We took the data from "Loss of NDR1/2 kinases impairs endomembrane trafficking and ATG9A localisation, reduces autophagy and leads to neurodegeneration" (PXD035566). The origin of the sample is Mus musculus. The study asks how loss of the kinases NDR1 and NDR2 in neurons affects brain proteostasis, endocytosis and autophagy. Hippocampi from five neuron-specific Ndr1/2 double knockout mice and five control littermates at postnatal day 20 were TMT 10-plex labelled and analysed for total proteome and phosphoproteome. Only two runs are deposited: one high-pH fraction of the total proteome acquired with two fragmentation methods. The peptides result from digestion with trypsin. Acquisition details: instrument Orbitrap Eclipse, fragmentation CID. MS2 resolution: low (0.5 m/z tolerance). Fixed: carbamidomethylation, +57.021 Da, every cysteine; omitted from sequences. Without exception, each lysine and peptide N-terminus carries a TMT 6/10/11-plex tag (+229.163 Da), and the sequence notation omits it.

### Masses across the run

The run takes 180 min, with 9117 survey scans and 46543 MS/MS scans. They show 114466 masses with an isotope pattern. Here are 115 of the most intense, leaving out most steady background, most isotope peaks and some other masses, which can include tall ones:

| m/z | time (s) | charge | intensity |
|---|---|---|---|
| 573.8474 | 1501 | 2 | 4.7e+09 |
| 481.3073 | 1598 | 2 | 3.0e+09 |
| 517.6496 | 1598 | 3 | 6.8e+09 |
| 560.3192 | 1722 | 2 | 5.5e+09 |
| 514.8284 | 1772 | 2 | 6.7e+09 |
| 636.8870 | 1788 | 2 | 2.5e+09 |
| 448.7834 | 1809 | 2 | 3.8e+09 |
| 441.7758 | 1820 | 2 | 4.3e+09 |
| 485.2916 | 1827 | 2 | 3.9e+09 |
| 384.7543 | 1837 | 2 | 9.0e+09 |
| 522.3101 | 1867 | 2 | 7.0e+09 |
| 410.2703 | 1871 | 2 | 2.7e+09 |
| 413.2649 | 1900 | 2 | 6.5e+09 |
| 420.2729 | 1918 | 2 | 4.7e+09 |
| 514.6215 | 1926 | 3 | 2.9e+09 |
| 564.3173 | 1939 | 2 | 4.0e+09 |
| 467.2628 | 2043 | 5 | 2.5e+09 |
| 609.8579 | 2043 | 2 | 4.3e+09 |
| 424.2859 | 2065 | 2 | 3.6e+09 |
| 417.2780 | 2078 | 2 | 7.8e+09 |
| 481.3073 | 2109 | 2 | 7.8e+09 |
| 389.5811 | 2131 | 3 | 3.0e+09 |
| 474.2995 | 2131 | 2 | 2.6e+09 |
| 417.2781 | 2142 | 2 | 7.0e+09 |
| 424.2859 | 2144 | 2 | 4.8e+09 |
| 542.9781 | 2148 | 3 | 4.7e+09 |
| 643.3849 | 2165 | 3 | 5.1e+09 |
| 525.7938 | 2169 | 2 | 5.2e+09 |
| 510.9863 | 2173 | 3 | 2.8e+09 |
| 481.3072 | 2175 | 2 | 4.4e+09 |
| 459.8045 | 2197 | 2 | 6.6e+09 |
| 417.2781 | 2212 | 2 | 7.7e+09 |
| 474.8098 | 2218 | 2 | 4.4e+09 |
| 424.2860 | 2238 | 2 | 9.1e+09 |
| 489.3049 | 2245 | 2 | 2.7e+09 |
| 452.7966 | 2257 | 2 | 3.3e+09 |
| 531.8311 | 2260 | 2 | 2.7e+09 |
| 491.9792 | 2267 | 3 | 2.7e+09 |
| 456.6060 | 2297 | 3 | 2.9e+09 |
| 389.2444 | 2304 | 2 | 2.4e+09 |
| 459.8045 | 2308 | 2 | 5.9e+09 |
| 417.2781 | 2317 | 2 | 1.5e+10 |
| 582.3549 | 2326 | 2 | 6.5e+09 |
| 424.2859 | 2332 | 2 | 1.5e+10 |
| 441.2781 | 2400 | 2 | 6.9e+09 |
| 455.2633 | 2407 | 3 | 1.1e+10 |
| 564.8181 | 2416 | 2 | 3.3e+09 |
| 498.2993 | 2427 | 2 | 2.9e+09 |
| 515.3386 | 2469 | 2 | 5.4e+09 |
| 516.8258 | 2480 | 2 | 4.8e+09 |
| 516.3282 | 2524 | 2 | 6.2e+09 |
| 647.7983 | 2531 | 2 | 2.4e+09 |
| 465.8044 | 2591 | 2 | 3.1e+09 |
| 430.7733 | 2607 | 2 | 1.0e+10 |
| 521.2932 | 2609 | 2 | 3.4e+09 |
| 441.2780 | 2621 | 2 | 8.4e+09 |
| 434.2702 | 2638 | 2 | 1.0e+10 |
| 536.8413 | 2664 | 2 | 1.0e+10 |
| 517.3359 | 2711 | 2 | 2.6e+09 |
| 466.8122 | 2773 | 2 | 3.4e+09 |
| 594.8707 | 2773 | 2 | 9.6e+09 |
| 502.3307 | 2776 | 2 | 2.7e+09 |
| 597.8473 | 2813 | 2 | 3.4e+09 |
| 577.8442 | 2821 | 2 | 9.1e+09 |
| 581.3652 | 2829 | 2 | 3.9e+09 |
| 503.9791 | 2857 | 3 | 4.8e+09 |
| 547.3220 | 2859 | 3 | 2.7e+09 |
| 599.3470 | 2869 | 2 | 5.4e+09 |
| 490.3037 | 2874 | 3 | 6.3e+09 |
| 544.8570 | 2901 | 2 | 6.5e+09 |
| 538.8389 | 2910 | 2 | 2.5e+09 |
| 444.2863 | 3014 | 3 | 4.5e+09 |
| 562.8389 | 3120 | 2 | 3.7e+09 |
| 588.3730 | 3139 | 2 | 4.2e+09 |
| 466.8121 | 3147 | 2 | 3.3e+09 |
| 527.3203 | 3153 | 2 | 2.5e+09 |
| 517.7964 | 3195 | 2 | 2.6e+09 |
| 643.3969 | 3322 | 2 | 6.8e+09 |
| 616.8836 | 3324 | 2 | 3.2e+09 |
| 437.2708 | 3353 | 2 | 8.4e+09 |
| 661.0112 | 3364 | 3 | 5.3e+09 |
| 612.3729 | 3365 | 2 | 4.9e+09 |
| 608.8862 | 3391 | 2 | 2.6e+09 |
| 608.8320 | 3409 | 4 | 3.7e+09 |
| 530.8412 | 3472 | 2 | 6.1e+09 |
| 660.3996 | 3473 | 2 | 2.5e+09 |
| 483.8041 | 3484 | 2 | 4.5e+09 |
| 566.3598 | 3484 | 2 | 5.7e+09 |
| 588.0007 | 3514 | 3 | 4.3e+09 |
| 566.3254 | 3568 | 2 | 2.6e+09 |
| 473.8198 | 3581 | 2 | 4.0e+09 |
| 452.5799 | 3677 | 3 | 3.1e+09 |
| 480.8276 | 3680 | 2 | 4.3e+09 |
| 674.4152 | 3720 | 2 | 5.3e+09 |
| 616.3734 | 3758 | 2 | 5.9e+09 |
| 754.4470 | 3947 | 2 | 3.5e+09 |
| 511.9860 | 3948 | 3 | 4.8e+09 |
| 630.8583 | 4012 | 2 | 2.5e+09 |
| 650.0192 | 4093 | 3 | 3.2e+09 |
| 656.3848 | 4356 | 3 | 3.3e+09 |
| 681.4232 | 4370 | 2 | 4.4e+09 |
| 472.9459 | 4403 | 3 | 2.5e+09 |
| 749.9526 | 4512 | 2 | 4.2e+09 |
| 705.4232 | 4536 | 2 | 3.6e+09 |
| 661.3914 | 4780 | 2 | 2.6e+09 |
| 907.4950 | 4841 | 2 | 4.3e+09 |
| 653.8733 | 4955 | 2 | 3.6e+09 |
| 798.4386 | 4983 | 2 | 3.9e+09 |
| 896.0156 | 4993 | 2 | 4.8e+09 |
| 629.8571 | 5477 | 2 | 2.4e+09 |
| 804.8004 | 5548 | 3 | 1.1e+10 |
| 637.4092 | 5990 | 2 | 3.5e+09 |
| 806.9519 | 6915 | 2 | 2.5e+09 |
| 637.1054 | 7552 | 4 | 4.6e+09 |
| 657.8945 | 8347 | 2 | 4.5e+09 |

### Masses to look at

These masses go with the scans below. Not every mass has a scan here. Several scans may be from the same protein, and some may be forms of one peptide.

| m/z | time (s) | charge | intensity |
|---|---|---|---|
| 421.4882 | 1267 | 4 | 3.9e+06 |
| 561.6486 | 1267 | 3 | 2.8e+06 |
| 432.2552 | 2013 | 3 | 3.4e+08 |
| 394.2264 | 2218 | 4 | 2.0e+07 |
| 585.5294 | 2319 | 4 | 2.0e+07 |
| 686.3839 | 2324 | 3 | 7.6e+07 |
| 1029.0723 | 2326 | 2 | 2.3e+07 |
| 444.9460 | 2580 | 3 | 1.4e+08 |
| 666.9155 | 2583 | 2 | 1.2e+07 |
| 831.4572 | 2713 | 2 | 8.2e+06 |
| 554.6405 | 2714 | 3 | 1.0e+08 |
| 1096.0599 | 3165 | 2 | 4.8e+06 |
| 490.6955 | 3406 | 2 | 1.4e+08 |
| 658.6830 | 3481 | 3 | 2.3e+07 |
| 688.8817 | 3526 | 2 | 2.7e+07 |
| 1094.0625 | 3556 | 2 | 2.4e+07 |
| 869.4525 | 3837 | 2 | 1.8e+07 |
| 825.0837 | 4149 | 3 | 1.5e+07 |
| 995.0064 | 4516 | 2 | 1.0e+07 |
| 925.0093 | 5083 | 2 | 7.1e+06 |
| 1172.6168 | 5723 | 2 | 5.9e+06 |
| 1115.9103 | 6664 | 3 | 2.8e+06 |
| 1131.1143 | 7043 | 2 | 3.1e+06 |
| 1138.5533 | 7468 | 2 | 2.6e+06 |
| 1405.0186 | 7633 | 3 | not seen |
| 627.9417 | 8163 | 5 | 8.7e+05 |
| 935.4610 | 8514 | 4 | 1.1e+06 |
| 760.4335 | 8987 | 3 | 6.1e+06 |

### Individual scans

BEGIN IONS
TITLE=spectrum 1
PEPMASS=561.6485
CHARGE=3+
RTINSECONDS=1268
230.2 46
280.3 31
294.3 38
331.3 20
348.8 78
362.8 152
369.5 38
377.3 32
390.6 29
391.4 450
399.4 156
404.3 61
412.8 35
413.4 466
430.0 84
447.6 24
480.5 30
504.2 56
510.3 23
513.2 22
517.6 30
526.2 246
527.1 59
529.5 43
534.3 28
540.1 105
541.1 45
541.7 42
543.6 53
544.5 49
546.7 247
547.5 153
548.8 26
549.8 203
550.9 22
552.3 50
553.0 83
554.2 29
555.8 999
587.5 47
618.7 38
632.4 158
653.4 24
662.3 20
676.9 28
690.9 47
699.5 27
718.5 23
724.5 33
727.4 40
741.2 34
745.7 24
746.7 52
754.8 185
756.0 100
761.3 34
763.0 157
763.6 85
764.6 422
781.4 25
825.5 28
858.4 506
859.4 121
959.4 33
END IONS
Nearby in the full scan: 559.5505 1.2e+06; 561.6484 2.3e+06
Matched peaks: {"y5+": 504.2, "y7+ +AG": 632.4, "y8+ +E": 761.3, "y9+ +P": 858.4, "y9++": 430.0, "y10+ +T": 959.4, "y11++ +H": 548.8, "b1+ +K": 587.5, "b2+ +H": 724.5, "b2++": 362.8, "b3+ +T": 825.5, "b3++": 413.4, "b5++ +PE": 526.2, "b10++": 690.9, "b11++ +Q": 754.8, "b6-H2O++": 553.0, "prec-H2O+++": 555.8, "y9+ 13C": 859.4}
Peptide call: KHTPEAGGSGQR - confident, 99%
Protein: A-kinase anchor protein 5 (Akap5, D3YVF0)

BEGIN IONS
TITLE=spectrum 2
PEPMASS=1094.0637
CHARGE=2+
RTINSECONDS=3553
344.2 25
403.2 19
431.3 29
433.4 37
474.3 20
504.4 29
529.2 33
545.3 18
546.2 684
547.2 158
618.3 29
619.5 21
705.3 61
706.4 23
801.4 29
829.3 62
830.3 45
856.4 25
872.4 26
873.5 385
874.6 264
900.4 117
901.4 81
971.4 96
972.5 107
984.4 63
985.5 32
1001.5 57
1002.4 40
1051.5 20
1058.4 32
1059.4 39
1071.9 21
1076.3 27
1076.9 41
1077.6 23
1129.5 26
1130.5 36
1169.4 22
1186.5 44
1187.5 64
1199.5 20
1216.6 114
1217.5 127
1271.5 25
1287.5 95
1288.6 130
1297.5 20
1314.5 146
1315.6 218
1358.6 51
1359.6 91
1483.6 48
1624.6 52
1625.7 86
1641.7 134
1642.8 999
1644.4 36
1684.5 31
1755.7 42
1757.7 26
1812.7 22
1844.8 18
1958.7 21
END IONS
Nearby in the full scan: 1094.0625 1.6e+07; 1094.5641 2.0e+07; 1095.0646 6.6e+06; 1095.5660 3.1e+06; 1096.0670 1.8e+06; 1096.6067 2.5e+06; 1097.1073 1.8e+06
Matched peaks: {"y2+ +GK": 433.4, "y3+ +A": 504.4, "y4+ +N": 618.3, "y5+ +S": 705.3, "y7+ +PA": 873.5, "y8+ +Q": 1001.5, "y9+ +Q": 1129.5, "y10+ +S": 1216.6, "y11+ +A": 1287.5, "y12+ +A": 1358.6, "y14+ +PW": 1641.7, "b1+ +N": 344.2, "b2+ +S": 431.3, "b3+ +D": 546.2, "b5+ +PW": 829.3, "b6+ +A": 900.4, "b7+ +A": 971.4, "b8+ +S": 1058.4, "b9+ +Q": 1186.5, "b10+ +Q": 1314.5, "y7-NH3+": 856.4, "y8-NH3+": 984.4, "y10-NH3+": 1199.5, "b3-NH3+": 529.2, "b9-NH3+": 1169.4, "b10-NH3+": 1297.5, "a2+": 403.2, "a5+": 801.4, "a6+": 872.4, "b3+ 13C": 547.2, "y5+ 13C": 706.4, "y7+ 13C": 874.6, "b6+ 13C": 901.4, "y8-NH3+ 13C": 985.5, "y8+ 13C": 1002.4}
Peptide call: NSDPWAASQQPASNAGK - confident, 99%
Protein: Epsin-2 (Epn2, Q8CHU3)

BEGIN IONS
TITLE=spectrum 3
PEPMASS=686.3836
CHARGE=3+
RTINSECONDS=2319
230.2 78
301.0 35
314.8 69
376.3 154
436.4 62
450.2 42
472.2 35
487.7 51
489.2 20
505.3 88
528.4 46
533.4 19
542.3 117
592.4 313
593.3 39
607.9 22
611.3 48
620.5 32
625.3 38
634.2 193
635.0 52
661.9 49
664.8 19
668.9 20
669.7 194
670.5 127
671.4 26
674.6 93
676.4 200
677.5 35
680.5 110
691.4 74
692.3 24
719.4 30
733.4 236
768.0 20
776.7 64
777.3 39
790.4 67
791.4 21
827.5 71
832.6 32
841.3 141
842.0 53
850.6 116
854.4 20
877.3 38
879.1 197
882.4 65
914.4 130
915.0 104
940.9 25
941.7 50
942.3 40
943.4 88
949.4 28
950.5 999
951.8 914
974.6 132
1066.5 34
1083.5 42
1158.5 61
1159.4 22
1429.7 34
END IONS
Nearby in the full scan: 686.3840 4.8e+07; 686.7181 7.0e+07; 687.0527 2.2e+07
Matched peaks: {"y1+ +K": 376.3, "y2+ +E": 505.3, "y3+ +S": 592.4, "y4+ +V": 691.4, "y5+ +V": 790.4, "y7+ +PS": 974.6, "y12+": 1429.7, "y15++ +GGR": 850.6, "y16++ +G": 879.1, "b4+": 472.2, "b5++ +R": 314.8, "b8++ +PSS": 450.2, "b10+ +PS": 1083.5, "b10++": 542.3, "b12++ +PS": 634.2, "b14++ +VV": 733.4, "b5-NH3+": 611.3, "b12-H2O++": 625.3, "b15-H2O++": 768.0, "b16++ or y15-H2O++": 841.3, "prec-H2O+++": 680.5, "y3+ 13C": 593.3, "y4+ 13C": 692.3, "y5+ 13C": 791.4}
Peptide call: AGGGRPSSPSPSVVSEK - confident, 99%
Protein: Calcium-dependent secretion activator 1 (Cadps, Q80TJ1)

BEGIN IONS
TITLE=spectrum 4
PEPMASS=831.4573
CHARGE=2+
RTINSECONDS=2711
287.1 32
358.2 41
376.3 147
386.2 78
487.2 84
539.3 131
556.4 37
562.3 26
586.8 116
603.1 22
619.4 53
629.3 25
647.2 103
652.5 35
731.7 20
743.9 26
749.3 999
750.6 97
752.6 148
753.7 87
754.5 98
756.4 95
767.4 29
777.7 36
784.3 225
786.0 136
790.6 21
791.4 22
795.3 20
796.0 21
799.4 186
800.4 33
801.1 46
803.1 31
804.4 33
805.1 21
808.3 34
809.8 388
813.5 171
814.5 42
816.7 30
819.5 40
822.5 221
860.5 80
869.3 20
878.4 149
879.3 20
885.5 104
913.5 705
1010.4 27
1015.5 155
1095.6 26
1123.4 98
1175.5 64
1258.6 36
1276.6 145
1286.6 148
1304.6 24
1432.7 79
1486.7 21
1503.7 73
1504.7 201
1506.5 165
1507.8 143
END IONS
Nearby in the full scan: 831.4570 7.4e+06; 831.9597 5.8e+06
Matched peaks: {"y1+ +K": 376.3, "y2+ +Y": 539.3, "y3+ +L": 652.5, "y4+ +P": 749.3, "y5+ +E": 878.4, "y6+ +H": 1015.5, "y7+ +C": 1175.5, "y8+ +T": 1276.6, "b1+ +G": 287.1, "b2+ +V": 386.2, "b3+ +T": 487.2, "b4+ +C": 647.2, "b5+ +H": 784.3, "b6+ +E": 913.5, "b7+ +P": 1010.4, "b8+ +L": 1123.4, "b8++": 562.3, "b9+ +Y": 1286.6, "y5-H2O+": 860.5, "b4-H2O+": 629.3, "b5-NH3+": 767.4, "a5+": 756.4, "a8+": 1095.6, "prec-H2O++": 822.5, "y5+ 13C": 879.3}
Peptide call: GVTCHEPLYK - confident, 99%
Protein: Contactin-associated protein 1 (Cntnap1, O54991)

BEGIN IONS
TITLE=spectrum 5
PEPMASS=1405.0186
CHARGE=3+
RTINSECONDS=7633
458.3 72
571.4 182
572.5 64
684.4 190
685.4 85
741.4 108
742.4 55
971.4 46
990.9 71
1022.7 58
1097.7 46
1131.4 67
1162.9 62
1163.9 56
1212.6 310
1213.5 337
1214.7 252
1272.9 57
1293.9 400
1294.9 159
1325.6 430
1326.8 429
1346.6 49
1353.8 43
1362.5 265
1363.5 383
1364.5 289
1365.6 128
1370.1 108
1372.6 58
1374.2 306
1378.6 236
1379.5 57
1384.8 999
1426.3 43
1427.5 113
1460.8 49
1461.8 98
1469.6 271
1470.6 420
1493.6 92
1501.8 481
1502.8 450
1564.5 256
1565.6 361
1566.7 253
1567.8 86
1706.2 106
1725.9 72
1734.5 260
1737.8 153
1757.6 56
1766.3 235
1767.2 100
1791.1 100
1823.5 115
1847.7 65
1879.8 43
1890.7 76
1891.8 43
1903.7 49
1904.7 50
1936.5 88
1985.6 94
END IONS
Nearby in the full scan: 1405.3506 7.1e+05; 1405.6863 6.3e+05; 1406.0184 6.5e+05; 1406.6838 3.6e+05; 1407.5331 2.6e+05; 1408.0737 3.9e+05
Matched peaks: {"y10+": 971.4, "y11+ +C": 1131.4, "y14+ +SGS": 1362.5, "y16+ +SD": 1564.5, "b2+ +DL": 458.3, "b3+ +L": 571.4, "b4+ +L": 684.4, "b5+ +G": 741.4, "b9+": 1212.6, "b10+ +L": 1325.6, "b24++": 1426.3, "b25++ +S": 1469.6, "b25-H2O++": 1460.8, "b3+ 13C": 572.5, "b4+ 13C": 685.4, "b5+ 13C": 742.4, "b10+ 13C": 1326.8}
Peptide call: DLLLGPCVDLPM(+15.99)TSREPALPLDSDSGSCPGVTANGEAR - fairly confident, 90%
Protein: Rho guanine nucleotide exchange factor 2 (Arhgef2, Q60875)

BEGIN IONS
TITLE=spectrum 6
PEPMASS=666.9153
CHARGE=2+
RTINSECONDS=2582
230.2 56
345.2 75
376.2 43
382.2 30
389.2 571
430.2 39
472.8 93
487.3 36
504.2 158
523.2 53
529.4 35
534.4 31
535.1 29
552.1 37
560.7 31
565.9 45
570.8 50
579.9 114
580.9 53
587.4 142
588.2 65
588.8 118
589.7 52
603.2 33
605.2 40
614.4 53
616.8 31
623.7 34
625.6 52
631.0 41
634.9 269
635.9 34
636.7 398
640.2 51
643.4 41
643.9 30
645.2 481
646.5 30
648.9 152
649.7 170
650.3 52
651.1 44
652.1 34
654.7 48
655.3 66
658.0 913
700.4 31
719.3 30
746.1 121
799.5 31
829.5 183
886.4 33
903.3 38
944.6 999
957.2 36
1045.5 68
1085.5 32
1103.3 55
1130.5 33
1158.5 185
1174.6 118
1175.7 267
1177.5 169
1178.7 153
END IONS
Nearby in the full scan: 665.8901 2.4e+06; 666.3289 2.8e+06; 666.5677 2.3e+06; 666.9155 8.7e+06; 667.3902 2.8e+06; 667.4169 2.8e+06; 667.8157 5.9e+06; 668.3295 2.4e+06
Matched peaks: {"y3+ +TIR": 389.2, "y4+ +D": 504.2, "b1+ +K": 587.4, "b2+ +L": 700.4, "b3+ +E": 829.5, "b4+ +D": 944.6, "b4++": 472.8, "b5+ +T": 1045.5, "b6+ +I": 1158.5, "b6++": 579.9, "prec-H2O++": 658.0, "b1+ 13C": 588.2}
Peptide call: KLEDTIR - confident, 98%
Protein: Calcium-dependent secretion activator 1 (Cadps, Q80TJ1)

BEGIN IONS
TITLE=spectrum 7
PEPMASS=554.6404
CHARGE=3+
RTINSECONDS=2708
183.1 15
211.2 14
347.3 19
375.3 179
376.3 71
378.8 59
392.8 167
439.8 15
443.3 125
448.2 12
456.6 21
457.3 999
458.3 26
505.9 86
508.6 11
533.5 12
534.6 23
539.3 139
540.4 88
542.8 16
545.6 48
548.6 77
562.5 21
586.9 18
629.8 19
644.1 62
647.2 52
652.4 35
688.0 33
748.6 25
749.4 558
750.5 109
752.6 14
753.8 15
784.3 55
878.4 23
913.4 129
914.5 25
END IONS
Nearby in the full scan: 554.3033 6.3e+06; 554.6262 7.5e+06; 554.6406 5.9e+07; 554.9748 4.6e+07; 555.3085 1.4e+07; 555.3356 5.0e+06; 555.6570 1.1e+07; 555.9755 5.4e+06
The same neutral mass as scan 4, in a different charge state and at about the same time. The peaks in common include that scan's b4+, b5+, b6+, b8++, y2+, y3+, y4+ and y5+.
Matched peaks: {"y2+ +YK": 539.3, "y3+ +L": 652.4, "y4+ +P": 749.4, "y4++": 375.3, "y5+ +E": 878.4, "b4+": 647.2, "b5+ +H": 784.3, "b6+ +E": 913.4, "b6++": 457.3, "b7++ +P": 505.9, "b8++ +L": 562.5, "b5++ or y7+++": 392.8, "prec-H2O+++": 548.6, "y4+ 13C": 750.5, "b6+ 13C": 914.5}
Peptide call: GVTCHEPLYK - confident, 99%
Protein: Contactin-associated protein 1 (Cntnap1, O54991)

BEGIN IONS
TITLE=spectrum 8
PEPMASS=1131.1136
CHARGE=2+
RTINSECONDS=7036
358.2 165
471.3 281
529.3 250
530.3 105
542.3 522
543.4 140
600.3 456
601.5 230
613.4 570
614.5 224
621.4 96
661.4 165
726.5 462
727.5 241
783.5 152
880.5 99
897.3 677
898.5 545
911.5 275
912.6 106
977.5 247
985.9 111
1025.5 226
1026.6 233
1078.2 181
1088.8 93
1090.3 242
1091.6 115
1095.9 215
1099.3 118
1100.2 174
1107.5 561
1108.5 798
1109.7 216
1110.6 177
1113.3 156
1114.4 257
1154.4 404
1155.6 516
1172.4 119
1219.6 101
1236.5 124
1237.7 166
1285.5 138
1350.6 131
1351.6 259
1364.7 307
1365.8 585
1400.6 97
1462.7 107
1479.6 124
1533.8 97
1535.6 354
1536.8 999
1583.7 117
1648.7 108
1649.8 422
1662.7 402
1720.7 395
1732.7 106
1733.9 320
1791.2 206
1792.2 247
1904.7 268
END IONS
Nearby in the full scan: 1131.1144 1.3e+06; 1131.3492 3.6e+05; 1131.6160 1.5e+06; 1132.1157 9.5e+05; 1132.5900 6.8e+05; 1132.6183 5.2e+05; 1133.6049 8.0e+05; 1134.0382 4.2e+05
Matched peaks: {"y4+": 529.3, "y5+ +A": 600.3, "y8+ +PAE": 897.3, "y10+ +PL": 1107.5, "y11+ +E": 1236.5, "y12+ +N": 1350.6, "y14+ +GQ": 1535.6, "y15+ +L": 1648.7, "b1+ +Q": 358.2, "b2+ +L": 471.3, "b3+ +A": 542.3, "b4+ +A": 613.4, "b5+ +L": 726.5, "b6+ +G": 783.5, "b7+ +Q": 911.5, "b8+ +N": 1025.5, "b11+ +EPL": 1364.7, "y8-NH3+": 880.5, "y11-NH3+": 1219.6, "y4+ 13C": 530.3, "b3+ 13C": 543.4, "y5+ 13C": 601.5, "b4+ 13C": 614.5, "b5+ 13C": 727.5, "b7+ 13C": 912.6}
Peptide call: QLAALGQNEPLPAEAPWAR - confident, 99%
Protein: Rho guanine nucleotide exchange factor 2 (Arhgef2, Q60875)

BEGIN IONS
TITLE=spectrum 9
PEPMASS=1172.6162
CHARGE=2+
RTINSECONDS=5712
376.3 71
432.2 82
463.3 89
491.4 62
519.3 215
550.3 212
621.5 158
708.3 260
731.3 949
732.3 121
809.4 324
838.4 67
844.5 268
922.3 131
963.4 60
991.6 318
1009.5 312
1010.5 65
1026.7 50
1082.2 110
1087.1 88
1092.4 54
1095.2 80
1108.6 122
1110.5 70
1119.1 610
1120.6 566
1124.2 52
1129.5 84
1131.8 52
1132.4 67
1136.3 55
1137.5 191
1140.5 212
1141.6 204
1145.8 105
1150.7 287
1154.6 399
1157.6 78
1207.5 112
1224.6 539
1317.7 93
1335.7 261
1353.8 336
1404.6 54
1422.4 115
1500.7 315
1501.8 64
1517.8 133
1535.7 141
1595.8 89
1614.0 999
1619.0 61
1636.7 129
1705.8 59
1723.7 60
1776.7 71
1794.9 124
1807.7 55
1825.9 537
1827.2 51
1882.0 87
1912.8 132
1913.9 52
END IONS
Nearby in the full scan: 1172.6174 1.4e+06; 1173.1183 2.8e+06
Matched peaks: {"y1+ +K": 376.3, "y2+ +S": 463.3, "y3+ +S": 550.3, "y4+ +A": 621.5, "y5+ +S": 708.3, "y6+ +T": 809.4, "y7+ +L": 922.3, "y8+ +S": 1009.5, "y9+ +Q": 1137.5, "y10+ +S": 1224.6, "y11+ +E": 1353.8, "y12+ +F": 1500.7, "y13+ +L": 1614.0, "y15+ +PD": 1825.9, "y16+ +S": 1912.8, "b2+ +TT": 432.2, "b3+ +S": 519.3, "b5+ +PD": 731.3, "b6+ +L": 844.5, "b7+ +F": 991.6, "b8+ +E": 1120.6, "b9+ +S": 1207.5, "b10+ +Q": 1335.7, "b12+ +SL": 1535.7, "b13+ +T": 1636.7, "b14+ +S": 1723.7, "b15+ +A": 1794.9, "b16+ +S": 1882.0, "y13-H2O+": 1595.8, "y15-H2O+": 1807.7, "b10-H2O+": 1317.7, "b11-H2O+": 1404.6, "b12-H2O+": 1517.8, "b13-H2O+": 1619.0, "b14-H2O+": 1705.8, "b15-H2O+": 1776.7, "a3+": 491.4, "a7+": 963.4, "a8+": 1092.4, "b5+ 13C": 732.3, "y8+ 13C": 1010.5, "y12+ 13C": 1501.8, "y16+ 13C": 1913.9}
Peptide call: TTSPDLFESQSLTSASSK - confident, 99%
Protein: Epsin-2 (Epn2, Q8CHU3)

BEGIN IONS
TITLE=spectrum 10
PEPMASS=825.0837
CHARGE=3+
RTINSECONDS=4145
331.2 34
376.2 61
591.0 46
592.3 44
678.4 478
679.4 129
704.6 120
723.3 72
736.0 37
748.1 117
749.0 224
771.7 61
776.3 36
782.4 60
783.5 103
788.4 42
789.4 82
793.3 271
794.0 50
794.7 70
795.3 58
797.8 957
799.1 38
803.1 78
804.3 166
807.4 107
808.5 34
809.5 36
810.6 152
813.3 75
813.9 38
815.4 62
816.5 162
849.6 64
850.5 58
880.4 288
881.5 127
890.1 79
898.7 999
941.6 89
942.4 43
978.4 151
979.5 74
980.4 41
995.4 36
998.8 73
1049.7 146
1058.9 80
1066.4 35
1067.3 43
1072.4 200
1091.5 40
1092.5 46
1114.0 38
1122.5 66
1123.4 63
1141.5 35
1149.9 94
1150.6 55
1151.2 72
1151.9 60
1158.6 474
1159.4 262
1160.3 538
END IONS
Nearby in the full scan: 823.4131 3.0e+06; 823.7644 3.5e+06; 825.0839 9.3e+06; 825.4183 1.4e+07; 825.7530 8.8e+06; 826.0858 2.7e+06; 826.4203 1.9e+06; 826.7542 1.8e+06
Matched peaks: {"y1+ +K": 376.2, "y4+ +SSQ": 678.4, "y5+ +D": 793.3, "y6+ +S": 880.4, "y7+ +D": 995.4, "y8+ +A": 1066.4, "y11++ +LCR": 748.1, "y15++": 941.6, "y17++ +FN": 1072.4, "b1+ +T": 331.2, "b7+": 978.4, "b8+ +L": 1091.5, "b10++ +CR": 704.6, "b12++ +AD": 797.8, "b14++ +SD": 898.7, "b17++ +SSQ": 1049.7, "y5-NH3+": 776.3, "y4+ 13C": 679.4, "y6+ 13C": 881.5, "b7+ 13C": 979.5}
Peptide call: TFNGSIELCRADSDSSQK - confident, 99%
Protein: Rho guanine nucleotide exchange factor 2 (Arhgef2, Q60875)

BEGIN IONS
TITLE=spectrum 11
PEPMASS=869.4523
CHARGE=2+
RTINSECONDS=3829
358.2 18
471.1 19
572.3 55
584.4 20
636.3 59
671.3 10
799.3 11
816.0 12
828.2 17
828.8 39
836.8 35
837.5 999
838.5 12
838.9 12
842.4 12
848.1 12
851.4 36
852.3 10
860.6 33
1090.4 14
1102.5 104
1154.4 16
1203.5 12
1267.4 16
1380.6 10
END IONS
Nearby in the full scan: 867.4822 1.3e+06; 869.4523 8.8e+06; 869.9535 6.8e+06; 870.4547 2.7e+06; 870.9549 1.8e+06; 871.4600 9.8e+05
Matched peaks: {"y5+": 636.3, "b8+": 1102.5, "prec-H2O++": 860.6}
Peptide call: QILSQSTDSLNM(+15.99)R - confident, 99%
Protein: Rho guanine nucleotide exchange factor 2 (Arhgef2, Q60875)

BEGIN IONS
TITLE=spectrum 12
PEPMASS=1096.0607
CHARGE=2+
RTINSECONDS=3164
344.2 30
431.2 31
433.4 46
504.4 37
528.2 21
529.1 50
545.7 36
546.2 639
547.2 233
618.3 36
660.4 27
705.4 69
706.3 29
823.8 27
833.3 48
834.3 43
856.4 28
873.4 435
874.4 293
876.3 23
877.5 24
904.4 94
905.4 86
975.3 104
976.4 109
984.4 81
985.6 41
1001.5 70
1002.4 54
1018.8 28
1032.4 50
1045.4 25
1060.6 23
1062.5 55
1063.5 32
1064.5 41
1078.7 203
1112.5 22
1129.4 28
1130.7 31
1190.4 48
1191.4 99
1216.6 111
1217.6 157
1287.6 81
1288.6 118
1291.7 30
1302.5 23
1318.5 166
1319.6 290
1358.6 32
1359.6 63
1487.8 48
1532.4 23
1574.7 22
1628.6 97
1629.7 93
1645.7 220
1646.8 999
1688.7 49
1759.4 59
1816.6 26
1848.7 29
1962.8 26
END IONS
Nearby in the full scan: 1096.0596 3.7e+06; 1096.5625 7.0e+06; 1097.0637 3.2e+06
Compared with scan 2, the neutral mass is about 3.99 Da heavier. Recurring here: scan 2's y4+, y5+, y7+, y8+, y9+, y10+, y11+ and y12+. Shifted by that mass: that scan's b5+ to 833.3, b6+ to 904.4, b7+ to 975.3, b8+ to 1062.5, b9+ to 1190.4.
Matched peaks: {"y2+ +GK": 433.4, "y3+ +A": 504.4, "y4+ +N": 618.3, "y5+ +S": 705.4, "y7+ +PA": 873.4, "y8+ +Q": 1001.5, "y9+ +Q": 1129.4, "y10+ +S": 1216.6, "y11+ +A": 1287.6, "y12+ +A": 1358.6, "y14+ +PW(+3.99)": 1645.7, "b1+ +N": 344.2, "b2+ +S": 431.2, "b3+ +D": 546.2, "b5+ +PW(+3.99)": 833.3, "b6+ +A": 904.4, "b7+ +A": 975.3, "b8+ +S": 1062.5, "b9+ +Q": 1190.4, "b10+ +Q": 1318.5, "y7-NH3+": 856.4, "y8-NH3+": 984.4, "y9-NH3+": 1112.5, "y14-NH3+": 1628.6, "b3-H2O+": 528.2, "b3-NH3+": 529.1, "b8-NH3+": 1045.4, "a6+": 876.3, "b3+ 13C": 547.2, "y5+ 13C": 706.3, "y7+ 13C": 874.4, "y8+ 13C": 1002.4, "b8+ 13C": 1063.5, "y14-NH3+ 13C": 1629.7}
Peptide call: NSDPW(+3.99)AASQQPASNAGK - fairly confident, 90%
Protein: Epsin-2 (Epn2, Q8CHU3)

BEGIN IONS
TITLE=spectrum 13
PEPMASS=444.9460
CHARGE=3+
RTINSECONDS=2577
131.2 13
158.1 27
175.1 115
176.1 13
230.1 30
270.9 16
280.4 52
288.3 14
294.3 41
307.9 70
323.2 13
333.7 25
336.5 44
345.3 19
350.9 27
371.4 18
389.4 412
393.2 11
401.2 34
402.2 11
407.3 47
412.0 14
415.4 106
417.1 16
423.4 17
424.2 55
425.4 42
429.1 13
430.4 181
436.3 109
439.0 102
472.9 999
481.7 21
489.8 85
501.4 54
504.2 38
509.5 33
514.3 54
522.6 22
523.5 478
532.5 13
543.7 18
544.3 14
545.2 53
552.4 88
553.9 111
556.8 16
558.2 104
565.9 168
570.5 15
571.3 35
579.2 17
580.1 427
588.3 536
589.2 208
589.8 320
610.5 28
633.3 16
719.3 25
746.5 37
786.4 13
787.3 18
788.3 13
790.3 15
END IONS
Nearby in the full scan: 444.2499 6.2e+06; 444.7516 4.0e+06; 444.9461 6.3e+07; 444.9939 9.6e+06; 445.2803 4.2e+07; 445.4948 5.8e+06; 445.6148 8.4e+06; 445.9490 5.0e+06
Same neutral mass as scan 6, at another charge and at about the same time. Recurring here: that scan's b4++, b6++, y3+ and y4+.
Matched peaks: {"y1+ +R": 175.1, "y3+ +TI": 389.4, "y4+ +D": 504.2, "y6+ +LE": 746.5, "b1++ +K": 294.3, "b2++ +L": 350.9, "b3++ +E": 415.4, "b4++ +D": 472.9, "b5++ +T": 523.5, "b6++ +I": 580.1, "y1-NH3+": 158.1, "prec-H2O+++": 439.0}
Peptide call: KLEDTIR - confident, 99%
Protein: Calcium-dependent secretion activator 1 (Cadps, Q80TJ1)

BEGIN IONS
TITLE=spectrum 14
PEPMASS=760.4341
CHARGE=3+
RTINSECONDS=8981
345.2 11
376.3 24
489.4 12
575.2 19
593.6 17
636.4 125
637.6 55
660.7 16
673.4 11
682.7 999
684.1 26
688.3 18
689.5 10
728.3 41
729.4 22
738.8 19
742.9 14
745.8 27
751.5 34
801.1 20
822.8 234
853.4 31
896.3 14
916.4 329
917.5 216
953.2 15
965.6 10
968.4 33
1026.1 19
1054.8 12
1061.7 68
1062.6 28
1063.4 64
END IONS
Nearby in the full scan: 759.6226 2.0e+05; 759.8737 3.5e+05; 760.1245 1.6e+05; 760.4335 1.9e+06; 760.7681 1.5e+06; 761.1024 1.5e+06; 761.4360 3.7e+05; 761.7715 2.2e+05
Matched peaks: {"y3+ +FLK": 636.4, "y4+ +D": 751.5, "y9++": 682.7, "y12++ +LLD": 853.4, "y14++ +TE": 968.4, "b6+": 916.4, "b12++": 822.8, "y3+ 13C": 637.6}
Peptide call: DTELLDLRETIDFLK - confident, 99%
Protein: Neuron navigator 1 (Nav1, Q8CH77)

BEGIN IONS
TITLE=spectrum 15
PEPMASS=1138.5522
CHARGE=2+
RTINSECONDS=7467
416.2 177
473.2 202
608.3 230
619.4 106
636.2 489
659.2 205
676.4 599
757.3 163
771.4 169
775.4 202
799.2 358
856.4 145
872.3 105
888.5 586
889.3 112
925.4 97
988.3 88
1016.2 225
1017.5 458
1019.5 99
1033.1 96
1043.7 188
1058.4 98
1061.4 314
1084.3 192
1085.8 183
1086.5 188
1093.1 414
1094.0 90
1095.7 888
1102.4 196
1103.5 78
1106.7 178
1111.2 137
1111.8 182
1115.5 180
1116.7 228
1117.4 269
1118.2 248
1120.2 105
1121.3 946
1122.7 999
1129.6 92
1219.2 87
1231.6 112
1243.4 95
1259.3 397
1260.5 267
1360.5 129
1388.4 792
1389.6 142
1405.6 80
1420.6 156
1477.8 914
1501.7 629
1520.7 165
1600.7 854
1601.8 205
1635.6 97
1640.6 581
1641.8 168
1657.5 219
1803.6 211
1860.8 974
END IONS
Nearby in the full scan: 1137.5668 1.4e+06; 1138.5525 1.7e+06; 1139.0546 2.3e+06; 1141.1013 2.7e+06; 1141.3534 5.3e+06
Matched peaks: {"y5+": 619.4, "y6+ +G": 676.4, "y7+ +V": 775.4, "y8+ +L": 888.5, "y9+ +E": 1017.5, "y12+ +CNE": 1420.6, "y13+ +G": 1477.8, "y14+ +Y": 1640.6, "y15+ +Y": 1803.6, "y16+ +G": 1860.8, "b1+ +W": 416.2, "b2+ +G": 473.2, "b3+ +Y": 636.2, "b4+ +Y": 799.2, "b5+ +G": 856.4, "b6+ +C": 1016.2, "b8+ +NE": 1259.3, "b9+ +E": 1388.4, "b10+ +L": 1501.7, "b11+ +V": 1600.7, "b12+ +G": 1657.5, "y6-NH3+": 659.2, "y7-H2O+": 757.3, "a3+": 608.3, "a4+": 771.4, "a6+": 988.3, "a7+": 1102.4, "a9+": 1360.5, "prec-H2O++": 1129.6, "y8+ 13C": 889.3, "b9+ 13C": 1389.6, "b11+ 13C": 1601.8, "y14+ 13C": 1641.8}
Peptide call: WGYYGCNEELVGPLYAR - confident, 99%
Protein: Contactin-associated protein 1 (Cntnap1, O54991)

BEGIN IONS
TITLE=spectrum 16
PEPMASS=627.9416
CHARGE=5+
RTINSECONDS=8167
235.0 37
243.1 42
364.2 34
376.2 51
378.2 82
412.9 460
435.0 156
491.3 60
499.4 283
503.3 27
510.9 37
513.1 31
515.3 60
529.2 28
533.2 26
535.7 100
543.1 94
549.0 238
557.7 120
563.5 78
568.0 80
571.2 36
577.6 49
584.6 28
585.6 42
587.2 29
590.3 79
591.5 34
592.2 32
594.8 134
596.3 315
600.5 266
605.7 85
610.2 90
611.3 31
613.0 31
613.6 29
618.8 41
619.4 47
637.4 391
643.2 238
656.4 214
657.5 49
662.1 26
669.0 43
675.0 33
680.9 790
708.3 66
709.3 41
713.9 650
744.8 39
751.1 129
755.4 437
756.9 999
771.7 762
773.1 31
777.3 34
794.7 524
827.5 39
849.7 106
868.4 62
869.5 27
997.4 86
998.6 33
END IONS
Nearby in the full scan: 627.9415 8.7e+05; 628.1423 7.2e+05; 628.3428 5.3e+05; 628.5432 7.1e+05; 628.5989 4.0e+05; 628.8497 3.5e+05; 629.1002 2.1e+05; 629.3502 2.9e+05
Matched peaks: {"y1+ +K": 376.2, "y2+ +D": 491.3, "y3+ +V": 590.3, "y5++ +PH": 412.9, "y12+++": 557.7, "y13+++ +Q": 600.5, "y14+++ +Q": 643.2, "y15+++ +L": 680.9, "y16+++ +V": 713.9, "y17+++ +E": 756.9, "y18+++ +I": 794.7, "b3+ +LAE": 543.1, "b4+ +L": 656.4, "b5+ +V": 755.4, "b5++": 378.2, "b6+ +I": 868.4, "b6++": 435.0, "b7+ +E": 997.4, "b7++": 499.4, "b8++ +V": 549.0, "b18+++": 771.7, "b20+++ +PH": 849.7, "a3+": 515.3, "y3+ 13C": 591.5, "b4+ 13C": 657.5, "b6+ 13C": 869.5, "b7+ 13C": 998.6}
Peptide call: LAELVIEVLQQNEEHHAEPHVDK - confident, 99%
Protein: Calcium-dependent secretion activator 1 (Cadps, Q80TJ1)

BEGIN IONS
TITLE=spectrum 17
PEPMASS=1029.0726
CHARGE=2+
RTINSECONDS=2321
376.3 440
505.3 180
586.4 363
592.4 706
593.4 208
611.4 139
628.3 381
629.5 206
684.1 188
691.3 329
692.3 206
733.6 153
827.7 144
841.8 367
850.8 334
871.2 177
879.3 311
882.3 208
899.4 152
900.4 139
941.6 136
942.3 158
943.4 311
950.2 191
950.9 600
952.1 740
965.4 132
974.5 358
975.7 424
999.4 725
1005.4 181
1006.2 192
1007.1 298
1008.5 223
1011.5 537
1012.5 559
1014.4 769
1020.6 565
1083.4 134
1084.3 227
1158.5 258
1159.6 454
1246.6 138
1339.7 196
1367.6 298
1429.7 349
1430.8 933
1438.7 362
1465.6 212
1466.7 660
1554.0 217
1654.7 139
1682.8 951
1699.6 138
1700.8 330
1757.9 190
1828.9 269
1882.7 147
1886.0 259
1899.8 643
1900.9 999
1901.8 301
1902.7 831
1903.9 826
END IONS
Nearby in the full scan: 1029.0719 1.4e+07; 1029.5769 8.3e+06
The same neutral mass as scan 3, at another charge and at about the same time. The peaks in common include scan 3's y1+, y2+, y3+, y4+, y7+, y12+, y15++ and y16++.
Matched peaks: {"y1+ +K": 376.3, "y2+ +E": 505.3, "y3+ +S": 592.4, "y4+ +V": 691.3, "y7+ +PSV": 974.5, "y9+ +PS": 1158.5, "y12+ +PSS": 1429.7, "y15++ +GGR": 850.8, "y16++ +G": 879.3, "b5+": 628.3, "b8+ +PSS": 899.4, "b10+ +PS": 1083.4, "b13++ +PSV": 684.1, "b14+ +V": 1465.6, "b14++": 733.6, "b5-NH3+": 611.4, "y3+ 13C": 593.4, "b5+ 13C": 629.5}
Peptide call: AGGGRPSSPSPSVVSEK - confident, 99%
Protein: Calcium-dependent secretion activator 1 (Cadps, Q80TJ1)

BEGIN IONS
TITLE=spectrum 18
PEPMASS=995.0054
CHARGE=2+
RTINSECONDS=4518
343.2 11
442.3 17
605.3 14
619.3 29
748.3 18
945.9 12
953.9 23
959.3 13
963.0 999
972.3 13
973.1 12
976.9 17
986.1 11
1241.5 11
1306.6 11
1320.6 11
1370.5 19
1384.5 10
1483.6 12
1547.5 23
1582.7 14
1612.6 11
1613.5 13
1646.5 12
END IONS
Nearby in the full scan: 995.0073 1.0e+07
Matched peaks: {"y4+": 619.3, "y11+": 1547.5, "b8+": 1241.5, "b9+ +E": 1370.5}
Peptide call: IVYCTM(+15.99)EVEGGEK - fairly confident, 90%
Protein: Calcium-dependent secretion activator 1 (Cadps, Q80TJ1) (or a close relative)

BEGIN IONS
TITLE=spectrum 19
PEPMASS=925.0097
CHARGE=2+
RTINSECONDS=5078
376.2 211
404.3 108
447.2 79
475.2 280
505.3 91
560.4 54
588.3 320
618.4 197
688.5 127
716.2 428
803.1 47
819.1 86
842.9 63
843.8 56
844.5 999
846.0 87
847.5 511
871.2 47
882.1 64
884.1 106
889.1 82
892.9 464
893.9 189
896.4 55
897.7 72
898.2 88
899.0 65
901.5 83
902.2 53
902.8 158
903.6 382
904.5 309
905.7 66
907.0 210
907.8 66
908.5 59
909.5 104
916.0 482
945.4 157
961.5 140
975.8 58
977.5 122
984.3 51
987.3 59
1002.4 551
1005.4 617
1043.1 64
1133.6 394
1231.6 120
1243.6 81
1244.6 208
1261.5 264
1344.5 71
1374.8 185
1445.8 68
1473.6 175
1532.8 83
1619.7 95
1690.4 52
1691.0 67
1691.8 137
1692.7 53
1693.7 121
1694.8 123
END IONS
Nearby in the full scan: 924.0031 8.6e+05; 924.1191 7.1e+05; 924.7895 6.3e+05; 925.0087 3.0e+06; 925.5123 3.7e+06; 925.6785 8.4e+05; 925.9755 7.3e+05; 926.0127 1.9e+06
Matched peaks: {"y2+ +EK": 505.3, "y3+ +L": 618.4, "y5+ +PE": 844.5, "y6+ +T": 945.4, "y7+ +G": 1002.4, "y8+ +M": 1133.6, "y9+ +Q": 1261.5, "y10+ +I": 1374.8, "y11+ +A": 1445.8, "y12+ +S": 1532.8, "b2+ +SS": 404.3, "b3+ +A": 475.2, "b4+ +I": 588.3, "b5+ +Q": 716.2, "b6+ +M": 847.5, "b8+ +GT": 1005.4, "b10+ +PE": 1231.6, "b11+ +L": 1344.5, "b12+ +E": 1473.6, "y9-H2O+": 1243.6, "y9-NH3+": 1244.6, "b8-H2O+": 987.3, "a3+": 447.2, "a4+": 560.4, "a8+": 977.5, "y1+ or a2+": 376.2, "prec-H2O++": 916.0}
Peptide call: SSAIQMGTPELEK - confident, 99%
Protein: A-kinase anchor protein 5 (Akap5, D3YVF0)

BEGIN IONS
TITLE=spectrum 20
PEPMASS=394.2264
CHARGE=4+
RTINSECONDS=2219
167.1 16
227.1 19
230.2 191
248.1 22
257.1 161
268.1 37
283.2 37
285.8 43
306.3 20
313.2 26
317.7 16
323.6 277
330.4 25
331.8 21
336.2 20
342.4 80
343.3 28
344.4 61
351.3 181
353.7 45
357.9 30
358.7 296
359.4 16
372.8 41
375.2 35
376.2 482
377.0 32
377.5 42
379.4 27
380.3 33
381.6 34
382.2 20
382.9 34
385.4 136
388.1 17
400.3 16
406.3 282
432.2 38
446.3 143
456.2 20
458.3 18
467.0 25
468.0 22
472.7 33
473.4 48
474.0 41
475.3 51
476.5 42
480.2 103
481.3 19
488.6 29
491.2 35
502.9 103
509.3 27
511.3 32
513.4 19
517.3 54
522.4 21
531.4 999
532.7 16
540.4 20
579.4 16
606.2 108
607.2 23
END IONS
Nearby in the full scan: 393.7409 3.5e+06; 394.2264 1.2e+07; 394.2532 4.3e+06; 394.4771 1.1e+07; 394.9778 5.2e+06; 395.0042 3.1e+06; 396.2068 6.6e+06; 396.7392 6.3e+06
Matched peaks: {"y1+ +K": 376.2, "y2++ +H": 257.1, "y6+++": 323.6, "b2+ +NF": 491.2, "b3+ +D": 606.2, "b5++ +RE": 446.3, "b6++ +I": 502.9, "b7++ +G": 531.4, "b3+ 13C": 607.2}
Peptide call: NFDREIGHK - confident, 99%
Protein: Transmembrane protein 43 (Tmem43, Q9DBS1)

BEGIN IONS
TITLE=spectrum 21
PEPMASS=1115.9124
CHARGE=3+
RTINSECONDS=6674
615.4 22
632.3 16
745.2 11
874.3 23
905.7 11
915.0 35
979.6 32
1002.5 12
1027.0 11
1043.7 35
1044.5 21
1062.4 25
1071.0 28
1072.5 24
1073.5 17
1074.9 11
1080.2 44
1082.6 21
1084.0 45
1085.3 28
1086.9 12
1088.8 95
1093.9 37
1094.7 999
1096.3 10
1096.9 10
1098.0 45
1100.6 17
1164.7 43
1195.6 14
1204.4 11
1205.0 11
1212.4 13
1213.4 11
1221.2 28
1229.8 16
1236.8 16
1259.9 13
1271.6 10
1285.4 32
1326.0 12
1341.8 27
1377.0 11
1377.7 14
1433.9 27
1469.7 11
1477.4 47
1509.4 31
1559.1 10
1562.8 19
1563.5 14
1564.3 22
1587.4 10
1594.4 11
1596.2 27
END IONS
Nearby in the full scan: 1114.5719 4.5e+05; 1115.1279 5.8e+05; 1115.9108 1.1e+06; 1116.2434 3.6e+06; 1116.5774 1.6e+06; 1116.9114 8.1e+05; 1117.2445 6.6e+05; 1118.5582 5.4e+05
Matched peaks: {"y27++": 1509.4, "b15++": 915.0, "b16++ +E": 979.6, "b19++ +ELQ": 1164.7, "b20++ +L": 1221.2, "b21++ +Q": 1285.4, "b22++ +L": 1341.8, "b24++ +AL": 1433.9}
Peptide call: VSSELEQARPQTSGEEELQLQLALAM(+15.99)SR - confident, 99%
Protein: Epsin-2 (Epn2, Q8CHU3)

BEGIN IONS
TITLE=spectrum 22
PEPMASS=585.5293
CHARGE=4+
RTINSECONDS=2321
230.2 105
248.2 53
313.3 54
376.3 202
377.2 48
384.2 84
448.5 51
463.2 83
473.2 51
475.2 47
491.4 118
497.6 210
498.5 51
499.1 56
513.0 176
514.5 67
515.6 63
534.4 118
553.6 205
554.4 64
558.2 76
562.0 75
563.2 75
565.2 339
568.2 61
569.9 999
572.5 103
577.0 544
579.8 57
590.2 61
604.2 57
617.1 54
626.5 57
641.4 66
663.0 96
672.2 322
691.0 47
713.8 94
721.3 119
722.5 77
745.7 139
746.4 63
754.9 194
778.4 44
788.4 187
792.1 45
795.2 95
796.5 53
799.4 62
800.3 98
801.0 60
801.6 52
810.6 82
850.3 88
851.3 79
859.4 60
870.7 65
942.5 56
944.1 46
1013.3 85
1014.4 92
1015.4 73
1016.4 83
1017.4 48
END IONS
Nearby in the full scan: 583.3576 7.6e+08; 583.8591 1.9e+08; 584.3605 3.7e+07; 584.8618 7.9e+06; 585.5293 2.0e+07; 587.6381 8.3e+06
Matched peaks: {"y1+ +K": 376.3, "y2+ +S": 463.2, "y9++": 672.2, "y10++ +M(+15.99)": 745.7, "b3+ +LCS": 590.2, "b4+ +M": 721.3, "b5+ +E": 850.3, "y9-H2O++": 663.0, "a2+": 475.2, "y1+ 13C": 377.2}
Peptide call: LCSMEM(+15.99)GQEHQYHSK - fairly confident, 95%
Protein: Calcium-dependent secretion activator 1 (Cadps, Q80TJ1)

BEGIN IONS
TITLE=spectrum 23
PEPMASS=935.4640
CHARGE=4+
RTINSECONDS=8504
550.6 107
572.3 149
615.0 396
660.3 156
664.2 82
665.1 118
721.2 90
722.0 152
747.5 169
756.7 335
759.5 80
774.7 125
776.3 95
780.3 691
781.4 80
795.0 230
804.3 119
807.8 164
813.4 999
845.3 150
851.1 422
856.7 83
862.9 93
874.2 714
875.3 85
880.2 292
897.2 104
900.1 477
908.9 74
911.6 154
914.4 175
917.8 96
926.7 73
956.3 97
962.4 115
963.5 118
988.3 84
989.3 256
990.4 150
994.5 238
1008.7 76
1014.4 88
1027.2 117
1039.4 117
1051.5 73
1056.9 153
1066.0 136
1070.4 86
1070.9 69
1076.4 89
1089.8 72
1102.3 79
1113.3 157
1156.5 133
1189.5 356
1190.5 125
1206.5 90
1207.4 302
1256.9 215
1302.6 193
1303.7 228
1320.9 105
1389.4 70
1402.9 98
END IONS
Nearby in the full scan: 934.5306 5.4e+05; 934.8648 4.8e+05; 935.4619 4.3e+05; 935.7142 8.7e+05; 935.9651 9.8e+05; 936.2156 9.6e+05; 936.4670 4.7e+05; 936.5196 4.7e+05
Matched peaks: {"y6+": 660.3, "y8+ +DV": 874.2, "y9+ +D": 989.3, "y11+ +SI": 1189.5, "y12+ +I": 1302.6, "y16++": 862.9, "y22++": 1206.5, "y25++ +HEV": 1389.4, "b3+ +LND": 572.3, "b5+ +GF": 776.3, "b6+ +W": 962.4, "b8++ +HE": 615.0, "b9++ +V": 664.2, "b11++ +NF": 795.0, "b15++": 1008.7, "b16++ +N": 1066.0, "b17+++ +H": 756.7, "b18+++ +A": 780.3, "b19+++ +V": 813.4, "b20+++ +I": 851.1, "y8+ 13C": 875.3, "y9+ 13C": 990.4, "y11+ 13C": 1190.5}
Peptide call: LNDGFWHEVNFVAQENHAVISIDDVEGAEVR - confident, 99%
Protein: Contactin-associated protein 1 (Cntnap1, O54991)

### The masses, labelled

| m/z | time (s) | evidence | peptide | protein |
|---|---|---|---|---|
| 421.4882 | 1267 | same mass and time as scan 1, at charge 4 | KHTPEAGGSGQR | Akap5 |
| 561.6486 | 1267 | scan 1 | KHTPEAGGSGQR | Akap5 |
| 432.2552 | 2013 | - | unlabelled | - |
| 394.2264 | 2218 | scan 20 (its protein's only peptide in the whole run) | NFDREIGHK | Tmem43 (rests on one peptide) |
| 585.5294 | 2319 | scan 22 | LCSMEM(+15.99)GQEHQYHSK | Cadps |
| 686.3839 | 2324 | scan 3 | AGGGRPSSPSPSVVSEK | Cadps |
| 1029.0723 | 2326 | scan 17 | AGGGRPSSPSPSVVSEK | Cadps |
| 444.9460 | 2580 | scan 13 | KLEDTIR | Cadps |
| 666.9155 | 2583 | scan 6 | KLEDTIR | Cadps |
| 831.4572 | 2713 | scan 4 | GVTCHEPLYK | Cntnap1 |
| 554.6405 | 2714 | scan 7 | GVTCHEPLYK | Cntnap1 |
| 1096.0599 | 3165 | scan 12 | NSDPW(+3.99)AASQQPASNAGK | Epn2 |
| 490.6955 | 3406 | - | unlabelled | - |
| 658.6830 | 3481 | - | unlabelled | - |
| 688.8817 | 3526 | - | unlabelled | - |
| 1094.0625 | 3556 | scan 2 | NSDPWAASQQPASNAGK | Epn2 |
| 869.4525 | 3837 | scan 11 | QILSQSTDSLNM(+15.99)R | Arhgef2 |
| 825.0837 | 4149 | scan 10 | TFNGSIELCRADSDSSQK | Arhgef2 |
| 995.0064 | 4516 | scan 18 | IVYCTM(+15.99)EVEGGEK | Cadps (or a close relative) |
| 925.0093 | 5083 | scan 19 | SSAIQMGTPELEK | Akap5 |
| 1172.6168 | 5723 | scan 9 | TTSPDLFESQSLTSASSK | Epn2 |
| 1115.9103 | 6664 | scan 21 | VSSELEQARPQTSGEEELQLQLALAM(+15.99)SR | Epn2 |
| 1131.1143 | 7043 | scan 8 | QLAALGQNEPLPAEAPWAR | Arhgef2 |
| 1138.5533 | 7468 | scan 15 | WGYYGCNEELVGPLYAR | Cntnap1 |
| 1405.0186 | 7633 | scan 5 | DLLLGPCVDLPM(+15.99)TSREPALPLDSDSGSCPGVTANGEAR | Arhgef2 |
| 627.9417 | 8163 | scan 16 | LAELVIEVLQQNEEHHAEPHVDK | Cadps |
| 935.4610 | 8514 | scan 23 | LNDGFWHEVNFVAQENHAVISIDDVEGAEVR | Cntnap1 |
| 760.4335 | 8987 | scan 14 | DTELLDLRETIDFLK | Nav1 |

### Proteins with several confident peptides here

- Scans 1 and 19: 2 peptides of A-kinase anchor protein 5 (Akap5, D3YVF0). These scans cover residues 60-71 and 213-225 of its 745 residues.
- Scans 2, 9, 12 and 21: 3 peptides of Epsin-2 (Epn2, Q8CHU3). These scans cover residues 204-231, 368-384 and 441-458 of its 595 residues.
- Scans 3, 6, 13, 16, 17, 18 and 22: 5 peptides of Calcium-dependent secretion activator 1 (Cadps, Q80TJ1). These scans cover residues 82-98, 416-428, 880-909 and 1153-1167 of its 1355 residues. 1 of the peptides could also come from a close relative.
- Scans 4, 7, 15 and 23: 3 peptides of Contactin-associated protein 1 (Cntnap1, O54991). These scans cover residues 21-37, 440-470 and 574-583 of its 1385 residues.
- Scans 5, 8, 10 and 11: 4 peptides of Rho guanine nucleotide exchange factor 2 (Arhgef2, Q60875). These scans cover residues 169-181, 668-723 and 858-876 of its 985 residues.